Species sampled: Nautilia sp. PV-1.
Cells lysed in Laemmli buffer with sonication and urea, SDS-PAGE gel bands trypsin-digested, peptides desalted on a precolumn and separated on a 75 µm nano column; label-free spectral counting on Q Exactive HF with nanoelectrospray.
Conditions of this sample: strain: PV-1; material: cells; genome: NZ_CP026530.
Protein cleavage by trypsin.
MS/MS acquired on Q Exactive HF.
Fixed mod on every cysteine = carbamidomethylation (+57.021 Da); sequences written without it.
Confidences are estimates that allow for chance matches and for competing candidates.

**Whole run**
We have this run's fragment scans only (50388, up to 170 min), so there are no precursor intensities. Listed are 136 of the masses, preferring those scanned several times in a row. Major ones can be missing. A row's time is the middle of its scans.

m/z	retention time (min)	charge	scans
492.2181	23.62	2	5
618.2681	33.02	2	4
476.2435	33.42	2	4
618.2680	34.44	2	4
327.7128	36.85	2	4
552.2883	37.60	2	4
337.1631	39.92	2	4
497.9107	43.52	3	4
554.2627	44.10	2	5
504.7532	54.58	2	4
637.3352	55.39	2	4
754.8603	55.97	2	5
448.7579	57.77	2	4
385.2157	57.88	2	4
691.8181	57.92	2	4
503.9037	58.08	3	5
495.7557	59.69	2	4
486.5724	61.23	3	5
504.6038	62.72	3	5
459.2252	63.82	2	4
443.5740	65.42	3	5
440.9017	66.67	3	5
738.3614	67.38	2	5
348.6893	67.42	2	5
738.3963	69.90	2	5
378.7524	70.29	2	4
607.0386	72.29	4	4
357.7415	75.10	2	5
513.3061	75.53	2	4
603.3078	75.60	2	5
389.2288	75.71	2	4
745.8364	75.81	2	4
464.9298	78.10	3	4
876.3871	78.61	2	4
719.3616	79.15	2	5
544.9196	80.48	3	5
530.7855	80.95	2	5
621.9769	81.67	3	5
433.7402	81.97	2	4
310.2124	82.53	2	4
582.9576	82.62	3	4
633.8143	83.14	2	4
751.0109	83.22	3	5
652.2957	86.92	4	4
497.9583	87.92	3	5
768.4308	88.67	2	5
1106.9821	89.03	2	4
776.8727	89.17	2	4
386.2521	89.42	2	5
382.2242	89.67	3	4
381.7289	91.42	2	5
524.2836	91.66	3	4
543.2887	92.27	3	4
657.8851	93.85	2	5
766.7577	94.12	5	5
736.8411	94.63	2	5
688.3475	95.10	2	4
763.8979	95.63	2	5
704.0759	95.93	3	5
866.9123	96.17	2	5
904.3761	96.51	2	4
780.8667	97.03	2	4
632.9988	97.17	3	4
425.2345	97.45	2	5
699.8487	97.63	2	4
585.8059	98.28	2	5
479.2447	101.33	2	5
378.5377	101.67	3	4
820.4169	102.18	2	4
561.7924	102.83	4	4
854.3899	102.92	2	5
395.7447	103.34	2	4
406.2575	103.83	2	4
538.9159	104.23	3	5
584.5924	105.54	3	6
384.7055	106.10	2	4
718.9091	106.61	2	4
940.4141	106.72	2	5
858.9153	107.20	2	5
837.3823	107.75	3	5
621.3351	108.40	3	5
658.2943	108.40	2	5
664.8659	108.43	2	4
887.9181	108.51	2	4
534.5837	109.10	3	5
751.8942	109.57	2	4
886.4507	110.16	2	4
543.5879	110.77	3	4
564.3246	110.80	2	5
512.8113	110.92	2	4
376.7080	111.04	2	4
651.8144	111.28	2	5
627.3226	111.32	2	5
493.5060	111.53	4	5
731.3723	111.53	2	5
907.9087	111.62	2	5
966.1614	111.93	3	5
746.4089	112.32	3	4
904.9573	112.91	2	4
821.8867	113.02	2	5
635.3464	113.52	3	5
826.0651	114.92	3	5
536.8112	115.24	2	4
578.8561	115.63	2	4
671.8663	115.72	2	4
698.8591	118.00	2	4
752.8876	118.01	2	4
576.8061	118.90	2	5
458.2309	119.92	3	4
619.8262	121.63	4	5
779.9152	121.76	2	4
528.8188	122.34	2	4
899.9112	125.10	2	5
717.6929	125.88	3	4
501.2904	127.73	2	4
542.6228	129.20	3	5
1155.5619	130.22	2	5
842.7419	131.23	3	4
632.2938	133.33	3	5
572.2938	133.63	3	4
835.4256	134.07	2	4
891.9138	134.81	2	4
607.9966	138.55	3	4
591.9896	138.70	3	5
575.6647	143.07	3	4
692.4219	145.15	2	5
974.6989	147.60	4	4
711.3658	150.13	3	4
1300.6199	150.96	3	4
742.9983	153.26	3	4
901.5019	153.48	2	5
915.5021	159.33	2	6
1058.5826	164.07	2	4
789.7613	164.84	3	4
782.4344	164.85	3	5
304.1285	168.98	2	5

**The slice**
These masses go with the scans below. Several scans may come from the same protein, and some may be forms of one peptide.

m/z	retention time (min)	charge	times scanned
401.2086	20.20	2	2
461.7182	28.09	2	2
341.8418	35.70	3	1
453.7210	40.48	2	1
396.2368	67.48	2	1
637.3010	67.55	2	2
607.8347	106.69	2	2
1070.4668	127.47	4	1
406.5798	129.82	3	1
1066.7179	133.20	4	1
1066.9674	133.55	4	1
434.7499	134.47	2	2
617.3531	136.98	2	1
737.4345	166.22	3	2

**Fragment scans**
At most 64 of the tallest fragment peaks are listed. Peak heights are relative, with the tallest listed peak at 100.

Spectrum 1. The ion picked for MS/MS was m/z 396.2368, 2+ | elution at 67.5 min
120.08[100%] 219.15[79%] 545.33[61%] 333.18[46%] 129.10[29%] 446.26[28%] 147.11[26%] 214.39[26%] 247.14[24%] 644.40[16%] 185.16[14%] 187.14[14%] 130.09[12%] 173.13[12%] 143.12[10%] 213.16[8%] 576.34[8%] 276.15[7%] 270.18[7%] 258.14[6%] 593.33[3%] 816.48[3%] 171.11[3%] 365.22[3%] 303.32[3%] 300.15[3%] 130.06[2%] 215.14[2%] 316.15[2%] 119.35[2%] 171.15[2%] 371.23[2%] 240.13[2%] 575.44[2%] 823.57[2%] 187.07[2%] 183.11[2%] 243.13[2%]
Marked peaks:
147.11  y1 +K
276.15  y2 +E
333.18  y3 +G
446.26  y4 +I
545.33  y5 +V
644.40  y6 +V
247.14  b2 +FV
129.10  y1-H2O
130.09  y1-NH3
258.14  y2-H2O
316.15  y3-NH3
219.15  a2
143.12  int IG-CO
171.11  int IG
185.16  int VI-CO
187.07  int GE
213.16  int VI
270.18  int VIG
300.15  int IGE
120.08  immonium F
Leading candidate: FVVIGEK
How sure: 99%
From: RNA-binding protein KhpB N-terminal domain-containing protein (NAMH_0843, B9L9D8, Nautilia profundicola)

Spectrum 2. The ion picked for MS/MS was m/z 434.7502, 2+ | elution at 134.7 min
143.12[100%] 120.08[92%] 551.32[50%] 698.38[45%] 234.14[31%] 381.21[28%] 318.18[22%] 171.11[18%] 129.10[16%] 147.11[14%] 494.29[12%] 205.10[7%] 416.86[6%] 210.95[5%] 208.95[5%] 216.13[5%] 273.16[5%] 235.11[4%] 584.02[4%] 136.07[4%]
Marked peaks:
147.11  y1 +K
234.14  y2 +S
381.21  y3 +F
494.29  y4 +L
551.32  y5 +G
698.38  y6 +F
171.11  b2 +GL
318.18  b3 +F
129.10  y1-H2O
216.13  y2-H2O
143.12  a2
205.10  int FG
235.11  int FS
120.08  immonium F
Leading candidate: GLFGLFSK
How sure: 99%
From: RNA-binding protein KhpB N-terminal domain-containing protein (NAMH_0843, B9L9D8, Nautilia profundicola)

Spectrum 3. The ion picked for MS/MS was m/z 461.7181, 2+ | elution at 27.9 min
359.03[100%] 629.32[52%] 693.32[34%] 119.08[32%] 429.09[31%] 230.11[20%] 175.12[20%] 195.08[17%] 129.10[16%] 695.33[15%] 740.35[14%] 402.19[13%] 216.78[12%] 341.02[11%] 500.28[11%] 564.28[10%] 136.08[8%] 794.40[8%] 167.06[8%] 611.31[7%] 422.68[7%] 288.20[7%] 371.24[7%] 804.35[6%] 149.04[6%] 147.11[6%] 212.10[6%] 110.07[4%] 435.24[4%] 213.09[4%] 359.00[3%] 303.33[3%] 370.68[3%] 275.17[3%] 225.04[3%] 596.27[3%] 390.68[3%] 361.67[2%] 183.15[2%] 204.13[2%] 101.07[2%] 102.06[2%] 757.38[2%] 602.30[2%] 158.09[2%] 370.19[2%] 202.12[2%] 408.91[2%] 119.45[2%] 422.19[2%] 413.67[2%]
Marked peaks:
175.12  y1 +R
288.20  y2 +L
435.24  y3 +M(ox)
564.28  y4 +E
693.32  y5 +E
230.11  b2 +TQ
158.09  y1-NH3
371.24  y3-CH4SO
500.28  y4-CH4SO
629.32  y5-CH4SO
757.38  y6-CH4SO
804.35  y6-NH3
402.19  y6-H2O++
212.10  b2-H2O
213.09  b2-NH3
202.12  a2
101.07  immonium Q
102.06  immonium E
Leading candidate: TQEEM(ox)LR
How sure: 99%
From: RNA-binding protein KhpB N-terminal domain-containing protein (NAMH_0843, B9L9D8, Nautilia profundicola)

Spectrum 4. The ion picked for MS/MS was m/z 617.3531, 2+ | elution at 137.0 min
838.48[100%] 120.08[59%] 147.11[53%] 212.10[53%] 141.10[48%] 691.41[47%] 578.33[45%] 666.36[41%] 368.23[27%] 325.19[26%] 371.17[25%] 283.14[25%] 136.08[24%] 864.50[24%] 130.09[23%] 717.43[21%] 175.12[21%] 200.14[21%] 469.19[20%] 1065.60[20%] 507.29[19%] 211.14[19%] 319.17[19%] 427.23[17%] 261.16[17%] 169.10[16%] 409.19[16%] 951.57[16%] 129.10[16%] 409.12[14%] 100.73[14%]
Marked peaks:
147.11  y1 +K
507.29  y4 +NFV
578.33  y5 +A
691.41  y6 +I
838.48  y7 +F
951.57  y8 +I
1065.60  y9 +N
169.10  b2 +AP
283.14  b3 +N
129.10  y1-H2O
130.09  y1-NH3
141.10  a2
212.10  int PN
261.16  int IF
325.19  int PNI
120.08  immonium F
Leading candidate: APNIFIANFVK
How sure: 99%
From: Chromosomal replication initiator protein DnaA (dnaA, B9L735, Nautilia profundicola)

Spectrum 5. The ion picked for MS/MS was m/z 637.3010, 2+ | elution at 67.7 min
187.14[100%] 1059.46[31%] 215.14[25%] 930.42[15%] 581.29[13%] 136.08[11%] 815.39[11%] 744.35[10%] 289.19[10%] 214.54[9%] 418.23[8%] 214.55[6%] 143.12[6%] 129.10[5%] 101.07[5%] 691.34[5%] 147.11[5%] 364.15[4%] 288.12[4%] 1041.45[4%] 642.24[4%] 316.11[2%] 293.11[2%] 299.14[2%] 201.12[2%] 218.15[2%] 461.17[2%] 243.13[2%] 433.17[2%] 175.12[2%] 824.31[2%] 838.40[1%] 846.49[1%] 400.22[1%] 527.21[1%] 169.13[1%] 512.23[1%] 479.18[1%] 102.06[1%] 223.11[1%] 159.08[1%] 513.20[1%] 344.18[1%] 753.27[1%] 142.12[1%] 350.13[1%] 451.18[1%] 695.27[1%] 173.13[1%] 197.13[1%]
Marked peaks:
147.11  y1 +K
218.15  y2 +A
289.19  y3 +A
418.23  y4 +E
581.29  y5 +Y
744.35  y6 +Y
815.39  y7 +A
930.42  y8 +D
1059.46  y9 +E
215.14  b2 +TL
344.18  b3 +E
129.10  y1-H2O
201.12  y2-NH3
400.22  y4-H2O
1041.45  y9-H2O
197.13  b2-H2O
512.23  b5-H2O
187.14  a2
243.13  int LE
293.11  int YE
316.11  int EDA
350.13  int DAY
364.15  int YEA
479.18  int EDAY
513.20  int DAYY
527.21  int AYYE
102.06  immonium E
136.08  immonium Y
Leading candidate: TLEDAYYEAAK
How sure: 99%
From: RNA-binding protein KhpB N-terminal domain-containing protein (NAMH_0843, B9L9D8, Nautilia profundicola)

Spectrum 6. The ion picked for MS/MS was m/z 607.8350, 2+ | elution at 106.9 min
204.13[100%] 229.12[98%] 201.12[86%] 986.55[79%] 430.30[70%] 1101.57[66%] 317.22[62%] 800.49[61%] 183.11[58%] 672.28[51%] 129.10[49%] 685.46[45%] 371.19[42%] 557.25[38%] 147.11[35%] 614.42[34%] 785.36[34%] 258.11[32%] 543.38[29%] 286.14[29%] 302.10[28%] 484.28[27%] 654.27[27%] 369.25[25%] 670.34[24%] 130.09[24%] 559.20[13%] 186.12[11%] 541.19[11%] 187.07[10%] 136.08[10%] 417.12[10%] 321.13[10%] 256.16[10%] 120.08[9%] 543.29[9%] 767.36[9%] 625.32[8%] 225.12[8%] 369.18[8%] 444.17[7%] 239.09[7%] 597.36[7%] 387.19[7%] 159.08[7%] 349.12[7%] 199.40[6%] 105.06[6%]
Marked peaks:
147.11  y1 +K
204.13  y2 +G
317.22  y3 +I
430.30  y4 +L
543.38  y5 +L
614.42  y6 +A
685.46  y7 +A
800.49  y8 +D
986.55  y10 +GE
1101.57  y11 +D
229.12  b2 +ID
286.14  b3 +G
672.28  b7
785.36  b8 +L
129.10  y1-H2O
130.09  y1-NH3
186.12  y2-H2O
654.27  b7-H2O
767.36  b8-H2O
201.12  a2
159.08  int GE-CO
187.07  int GE
256.16  int AAL
258.11  int DAA
302.10  int DGE
369.25  int AALL
371.19  int DAAL
417.12  int DGED
Leading candidate: IDGEDAALLIGK
How sure: 99%
From: RNA-binding protein KhpB N-terminal domain-containing protein (NAMH_0843, B9L9D8, Nautilia profundicola)

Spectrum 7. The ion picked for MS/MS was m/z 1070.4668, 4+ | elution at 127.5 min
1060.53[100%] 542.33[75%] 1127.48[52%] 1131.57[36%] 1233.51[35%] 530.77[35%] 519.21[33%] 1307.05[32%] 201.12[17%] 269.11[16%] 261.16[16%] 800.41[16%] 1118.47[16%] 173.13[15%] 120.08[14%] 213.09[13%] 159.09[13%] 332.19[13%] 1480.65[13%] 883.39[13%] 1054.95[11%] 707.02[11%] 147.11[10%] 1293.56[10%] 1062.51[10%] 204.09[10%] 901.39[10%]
Marked peaks:
147.11  y1 +K
261.16  y2 +N
332.19  y3 +A
542.33  y5 +PL
800.41  y7 +EE
1060.53  y9 +PY
530.77  y9++
1131.57  y10 +A
1480.65  y13 +DSM(ox)
901.39  b7
1127.48  b20++
1233.51  b22++ +PD
1307.05  b23++ +F
883.39  b7-H2O
1118.47  b20-H2O++
213.09  int PD
519.21  int PYEE
120.08  immonium F
159.09  immonium W
Leading candidate: FNQHTSWPVQAGHGCIGCSEPDFWDSM(ox)APYEEPLANK
How sure: 90%
From: Quinone-reactive Ni/Fe-hydrogenase small chain (NAMH_0574, B9L8N2, Nautilia profundicola)

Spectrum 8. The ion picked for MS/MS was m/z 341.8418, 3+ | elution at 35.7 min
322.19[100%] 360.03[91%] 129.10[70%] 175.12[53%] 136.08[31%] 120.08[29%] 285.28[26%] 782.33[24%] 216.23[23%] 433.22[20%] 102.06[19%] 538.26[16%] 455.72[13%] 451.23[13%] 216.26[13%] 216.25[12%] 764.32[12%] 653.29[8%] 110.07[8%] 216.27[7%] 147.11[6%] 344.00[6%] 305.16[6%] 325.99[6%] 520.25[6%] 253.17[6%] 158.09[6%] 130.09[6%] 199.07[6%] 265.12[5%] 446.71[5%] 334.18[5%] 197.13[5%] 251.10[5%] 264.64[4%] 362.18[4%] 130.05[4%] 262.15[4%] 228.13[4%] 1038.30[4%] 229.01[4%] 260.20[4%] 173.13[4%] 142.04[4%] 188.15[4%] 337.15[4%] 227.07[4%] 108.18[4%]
Marked peaks:
175.12  y1 +R
322.19  y2 +F
451.23  y3 +E
538.26  y4 +S
653.29  y5 +D
782.33  y6 +E
455.72  y7++ +K
158.09  y1-NH3
305.16  y2-NH3
433.22  y3-H2O
520.25  y4-H2O
764.32  y6-H2O
446.71  y7-H2O++
102.06  immonium E
120.08  immonium F
Leading candidate: LKEDSEFR
How sure: 99%
From: Chromosomal replication initiator protein DnaA (dnaA, B9L735, Nautilia profundicola)

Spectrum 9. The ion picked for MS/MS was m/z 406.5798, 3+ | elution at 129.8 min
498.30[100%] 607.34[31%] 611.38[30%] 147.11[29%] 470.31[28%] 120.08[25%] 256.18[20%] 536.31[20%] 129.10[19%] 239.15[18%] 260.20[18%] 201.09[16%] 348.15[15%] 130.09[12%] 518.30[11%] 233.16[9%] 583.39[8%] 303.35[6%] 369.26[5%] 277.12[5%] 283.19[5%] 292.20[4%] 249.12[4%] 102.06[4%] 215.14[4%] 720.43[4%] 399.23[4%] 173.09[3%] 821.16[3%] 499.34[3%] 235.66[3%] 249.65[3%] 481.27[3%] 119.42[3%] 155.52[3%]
Marked peaks:
147.11  y1 +K
260.20  y2 +L
536.31  y4 +EF
607.34  y5 +A
720.43  y6 +I
256.18  b2 +VR
369.26  b3 +L
498.30  b4 +E
249.65  b4++
611.38  b5 +I
129.10  y1-H2O
130.09  y1-NH3
518.30  y4-H2O
239.15  b2-NH3
120.08  b2-NH3++
481.27  b4-NH3
470.31  a4
583.39  a5
173.09  int AE-CO
201.09  int AE
249.12  int EF-CO
277.12  int EF
348.15  int AEF
399.23  int RLE
102.06  immonium E
Leading candidate: VRLEIAEFLK
How sure: 99%
From: RNA-binding protein KhpB N-terminal domain-containing protein (NAMH_0843, B9L9D8, Nautilia profundicola)

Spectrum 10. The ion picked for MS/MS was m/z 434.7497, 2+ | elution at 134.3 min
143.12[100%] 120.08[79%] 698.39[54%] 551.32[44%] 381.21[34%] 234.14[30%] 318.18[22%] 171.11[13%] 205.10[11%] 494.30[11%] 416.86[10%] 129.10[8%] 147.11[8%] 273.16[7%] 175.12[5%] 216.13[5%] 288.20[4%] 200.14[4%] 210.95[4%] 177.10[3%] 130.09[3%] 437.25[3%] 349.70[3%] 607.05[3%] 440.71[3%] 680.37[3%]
Same precursor as scan 2 and at about the same time. Shared peaks include that scan's b2, b3, y1, y2, y3, y4, y5 and y6.
Marked peaks:
147.11  y1 +K
234.14  y2 +S
381.21  y3 +F
494.30  y4 +L
551.32  y5 +G
698.39  y6 +F
349.70  y6++
171.11  b2 +GL
318.18  b3 +F
129.10  y1-H2O
130.09  y1-NH3
216.13  y2-H2O
680.37  y6-H2O
143.12  a2
177.10  int FG-CO
205.10  int FG
120.08  immonium F
Leading candidate: GLFGLFSK
How sure: 99%
From: RNA-binding protein KhpB N-terminal domain-containing protein (NAMH_0843, B9L9D8, Nautilia profundicola)

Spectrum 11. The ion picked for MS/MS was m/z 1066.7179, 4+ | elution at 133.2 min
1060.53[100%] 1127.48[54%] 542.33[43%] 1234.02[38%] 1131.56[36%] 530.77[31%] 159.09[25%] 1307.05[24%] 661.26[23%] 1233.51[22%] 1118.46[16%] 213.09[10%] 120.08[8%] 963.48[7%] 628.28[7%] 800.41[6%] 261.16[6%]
Marked peaks:
261.16  y2 +NK
542.33  y5 +PLA
800.41  y7 +EE
963.48  y8 +Y
1060.53  y9 +P
530.77  y9++
1131.56  y10 +A
628.28  b5
1127.48  b20++
1233.51  b22++ +PD
1307.05  b23++ +F
1118.46  b20-H2O++
213.09  int PD
661.26  int PDFWD
120.08  immonium F
159.09  immonium W
1234.02  b22++ 13C
Leading candidate: FNQHTSWPVQAGHGCIGCSEPDFWDSMAPYEEPLANK picked at isotope +1
How sure: 90%
From: Quinone-reactive Ni/Fe-hydrogenase small chain (NAMH_0574, B9L8N2, Nautilia profundicola)

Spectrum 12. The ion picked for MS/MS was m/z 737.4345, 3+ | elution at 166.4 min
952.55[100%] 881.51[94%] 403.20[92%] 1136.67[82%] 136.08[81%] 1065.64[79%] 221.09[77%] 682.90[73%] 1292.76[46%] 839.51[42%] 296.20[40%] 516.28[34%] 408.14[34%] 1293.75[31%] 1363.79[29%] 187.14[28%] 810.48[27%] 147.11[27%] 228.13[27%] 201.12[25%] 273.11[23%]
Marked peaks:
147.11  y1 +K
810.48  y8
881.51  y9 +A
952.55  y10 +A
1065.64  y11 +I
1136.67  y12 +A
1292.76  y14 +GV
1363.79  y15 +A
221.09  b2 +YG
201.12  y4-NH3++
403.20  b4-H2O
516.28  b5-H2O
228.13  int VAG
136.08  immonium Y
Leading candidate: YGVTILTVAGVAIAAHAALSAIK
How sure: 90%
From: Quinone-reactive Ni/Fe-hydrogenase small chain (NAMH_0574, B9L8N2, Nautilia profundicola)

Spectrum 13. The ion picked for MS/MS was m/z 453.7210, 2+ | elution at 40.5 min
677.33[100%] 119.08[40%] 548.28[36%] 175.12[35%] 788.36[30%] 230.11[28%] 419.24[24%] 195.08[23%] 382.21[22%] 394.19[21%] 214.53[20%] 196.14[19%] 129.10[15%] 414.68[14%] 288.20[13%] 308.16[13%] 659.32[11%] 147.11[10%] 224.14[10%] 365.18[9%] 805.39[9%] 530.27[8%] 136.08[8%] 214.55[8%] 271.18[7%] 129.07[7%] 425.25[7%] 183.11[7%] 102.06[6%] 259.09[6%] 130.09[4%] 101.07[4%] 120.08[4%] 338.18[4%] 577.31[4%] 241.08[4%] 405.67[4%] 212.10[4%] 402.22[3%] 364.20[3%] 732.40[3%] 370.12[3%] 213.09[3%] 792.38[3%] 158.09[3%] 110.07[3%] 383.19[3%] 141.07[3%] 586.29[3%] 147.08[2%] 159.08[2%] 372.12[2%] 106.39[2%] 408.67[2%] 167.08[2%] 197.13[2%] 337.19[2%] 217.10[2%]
Relative to scan 3, the neutral mass is about 15.99 Da lighter. Shared peaks include scan 3's b2, y1 and y2. Shifted by that mass: scan 3's y3 to 419.24, y4 to 548.28, y5 to 677.33.
Marked peaks:
175.12  y1 +R
288.20  y2 +L
419.24  y3 +M
548.28  y4 +E
677.33  y5 +E
805.39  y6 +Q
230.11  b2 +TQ
158.09  y1-NH3
271.18  y2-NH3
402.22  y3-NH3
530.27  y4-H2O
659.32  y5-H2O
788.36  y6-NH3
394.19  y6-H2O++
212.10  b2-H2O
213.09  b2-NH3
241.08  int EE-H2O
259.09  int EE
101.07  immonium Q
102.06  immonium E
Leading candidate: TQEEMLR
How sure: 99%
From: RNA-binding protein KhpB N-terminal domain-containing protein (NAMH_0843, B9L9D8, Nautilia profundicola)

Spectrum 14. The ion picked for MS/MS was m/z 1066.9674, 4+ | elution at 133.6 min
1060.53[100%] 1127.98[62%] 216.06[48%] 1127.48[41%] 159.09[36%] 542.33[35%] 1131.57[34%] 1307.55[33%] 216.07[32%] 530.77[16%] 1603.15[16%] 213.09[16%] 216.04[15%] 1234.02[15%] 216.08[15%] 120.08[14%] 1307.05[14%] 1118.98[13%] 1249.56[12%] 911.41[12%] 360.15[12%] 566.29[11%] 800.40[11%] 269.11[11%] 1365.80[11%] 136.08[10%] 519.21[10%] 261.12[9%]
Marked peaks:
542.33  y5
800.40  y7 +EE
1060.53  y9 +PY
530.77  y9++
1131.57  y10 +A
566.29  y10++
1127.48  b20++
1307.05  b23++ +PDF
1118.98  b20-NH3++
213.09  int PD
261.12  int PY
360.15  int PDF
519.21  int PYEE
120.08  immonium F
136.08  immonium Y
159.09  immonium W
1127.98  b20++ 13C
1307.55  b23++ 13C
Leading candidate: FNQHTSWPVQAGHGCIGCSEPDFWDSMAPYEEPLANK picked at isotope +2
How sure: 55%
Other possibilities: something else 45%
From: Quinone-reactive Ni/Fe-hydrogenase small chain (NAMH_0574, B9L8N2, Nautilia profundicola), if the peptide is right

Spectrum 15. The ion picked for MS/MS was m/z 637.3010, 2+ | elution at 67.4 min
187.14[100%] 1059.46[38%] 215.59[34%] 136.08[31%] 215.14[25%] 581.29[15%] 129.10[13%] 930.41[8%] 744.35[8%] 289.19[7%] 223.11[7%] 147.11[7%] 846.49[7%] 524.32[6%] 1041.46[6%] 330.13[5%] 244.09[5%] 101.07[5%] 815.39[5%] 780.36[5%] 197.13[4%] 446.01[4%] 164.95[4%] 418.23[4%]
The same precursor as scan 5 and at about the same time. Shared peaks include scan 5's y1, y3, y4, y5, y6, y7, y8 and y9.
Marked peaks:
147.11  y1 +K
289.19  y3 +AA
418.23  y4 +E
581.29  y5 +Y
744.35  y6 +Y
815.39  y7 +A
930.41  y8 +D
1059.46  y9 +E
215.14  b2 +TL
129.10  y1-H2O
1041.46  y9-H2O
197.13  b2-H2O
187.14  a2
136.08  immonium Y
Leading candidate: TLEDAYYEAAK
How sure: 99%
From: RNA-binding protein KhpB N-terminal domain-containing protein (NAMH_0843, B9L9D8, Nautilia profundicola)

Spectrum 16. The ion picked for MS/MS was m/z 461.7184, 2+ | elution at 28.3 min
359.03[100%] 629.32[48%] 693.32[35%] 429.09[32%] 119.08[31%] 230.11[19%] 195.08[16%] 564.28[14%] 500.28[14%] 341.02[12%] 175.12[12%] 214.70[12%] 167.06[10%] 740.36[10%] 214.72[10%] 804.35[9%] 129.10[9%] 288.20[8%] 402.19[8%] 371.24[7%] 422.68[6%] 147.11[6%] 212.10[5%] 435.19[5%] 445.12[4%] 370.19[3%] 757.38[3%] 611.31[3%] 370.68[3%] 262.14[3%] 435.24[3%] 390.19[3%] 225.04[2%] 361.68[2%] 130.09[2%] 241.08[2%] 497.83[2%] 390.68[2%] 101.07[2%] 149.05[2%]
The same precursor as scan 3 and at about the same time. Shared peaks include that scan's b2, y1, y2, y3, y4 and y5.
Marked peaks:
175.12  y1 +R
288.20  y2 +L
435.24  y3 +M(ox)
564.28  y4 +E
693.32  y5 +E
230.11  b2 +TQ
371.24  y3-CH4SO
500.28  y4-CH4SO
629.32  y5-CH4SO
757.38  y6-CH4SO
804.35  y6-NH3
402.19  y6-H2O++
212.10  b2-H2O
101.07  immonium Q
Leading candidate: TQEEM(ox)LR
How sure: 99%
From: RNA-binding protein KhpB N-terminal domain-containing protein (NAMH_0843, B9L9D8, Nautilia profundicola)

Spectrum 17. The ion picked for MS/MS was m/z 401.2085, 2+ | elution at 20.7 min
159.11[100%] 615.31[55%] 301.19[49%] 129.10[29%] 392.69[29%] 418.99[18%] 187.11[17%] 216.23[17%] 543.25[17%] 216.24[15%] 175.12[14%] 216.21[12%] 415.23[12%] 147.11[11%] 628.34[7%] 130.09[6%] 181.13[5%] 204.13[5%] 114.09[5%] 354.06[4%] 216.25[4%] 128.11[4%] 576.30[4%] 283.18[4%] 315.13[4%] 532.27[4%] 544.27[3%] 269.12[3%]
Marked peaks:
147.11  y1 +K
204.13  y2 +G
301.19  y3 +P
415.23  y4 +N
544.27  y5 +E
615.31  y6 +A
187.11  b2 +SV
129.10  y1-H2O
130.09  y1-NH3
283.18  y3-H2O
159.11  a2
392.69  prec-NH3++
269.12  int NPG
315.13  int AEN
Leading candidate: SVAENPGK
How sure: 99%
From: Chromosomal replication initiator protein DnaA (dnaA, B9L735, Nautilia profundicola)

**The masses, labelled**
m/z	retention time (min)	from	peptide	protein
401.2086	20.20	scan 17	SVAENPGK	dnaA
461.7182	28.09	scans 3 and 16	TQEEM(ox)LR	RNA-binding protein KhpB N-terminal domain-containing protein (B9L9D8)
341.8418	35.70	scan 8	LKEDSEFR	dnaA
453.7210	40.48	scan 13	TQEEMLR	RNA-binding protein KhpB N-terminal domain-containing protein (B9L9D8)
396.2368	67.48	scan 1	FVVIGEK	RNA-binding protein KhpB N-terminal domain-containing protein (B9L9D8)
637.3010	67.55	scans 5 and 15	TLEDAYYEAAK	RNA-binding protein KhpB N-terminal domain-containing protein (B9L9D8)
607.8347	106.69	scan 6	IDGEDAALLIGK	RNA-binding protein KhpB N-terminal domain-containing protein (B9L9D8)
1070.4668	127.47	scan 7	FNQHTSWPVQAGHGCIGCSEPDFWDSM(ox)APYEEPLANK	Quinone-reactive Ni/Fe-hydrogenase small chain (B9L8N2)
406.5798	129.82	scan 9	VRLEIAEFLK	RNA-binding protein KhpB N-terminal domain-containing protein (B9L9D8)
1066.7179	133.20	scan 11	FNQHTSWPVQAGHGCIGCSEPDFWDSMAPYEEPLANK picked at isotope +1	Quinone-reactive Ni/Fe-hydrogenase small chain (B9L8N2)
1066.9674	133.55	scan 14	FNQHTSWPVQAGHGCIGCSEPDFWDSMAPYEEPLANK picked at isotope +2 (uncertain)	Quinone-reactive Ni/Fe-hydrogenase small chain (B9L8N2), if the peptide is right
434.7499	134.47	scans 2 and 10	GLFGLFSK	RNA-binding protein KhpB N-terminal domain-containing protein (B9L9D8)
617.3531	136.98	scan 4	APNIFIANFVK	dnaA
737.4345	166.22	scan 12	YGVTILTVAGVAIAAHAALSAIK	Quinone-reactive Ni/Fe-hydrogenase small chain (B9L8N2)

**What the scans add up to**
- Scans 1, 2, 3, 5, 6, 9, 10, 13, 15 and 16: 6 peptides of RNA-binding protein KhpB N-terminal domain-containing protein (NAMH_0843, B9L9D8, Nautilia profundicola). These scans cover residues 7-17, 37-44, 97-108, 132-148 and 200-206 of its 216 residues.
- Scans 4, 8 and 17: 3 peptides of Chromosomal replication initiator protein DnaA (dnaA, B9L735, Nautilia profundicola). These scans cover residues 42-52, 123-130 and 413-420 of its 436 residues.
- Scans 7, 11 and 12: 2 peptides of Quinone-reactive Ni/Fe-hydrogenase small chain (NAMH_0574, B9L8N2, Nautilia profundicola). These scans cover residues 301-337 and 351-373 of its 377 residues. Scan 14 may belong here too.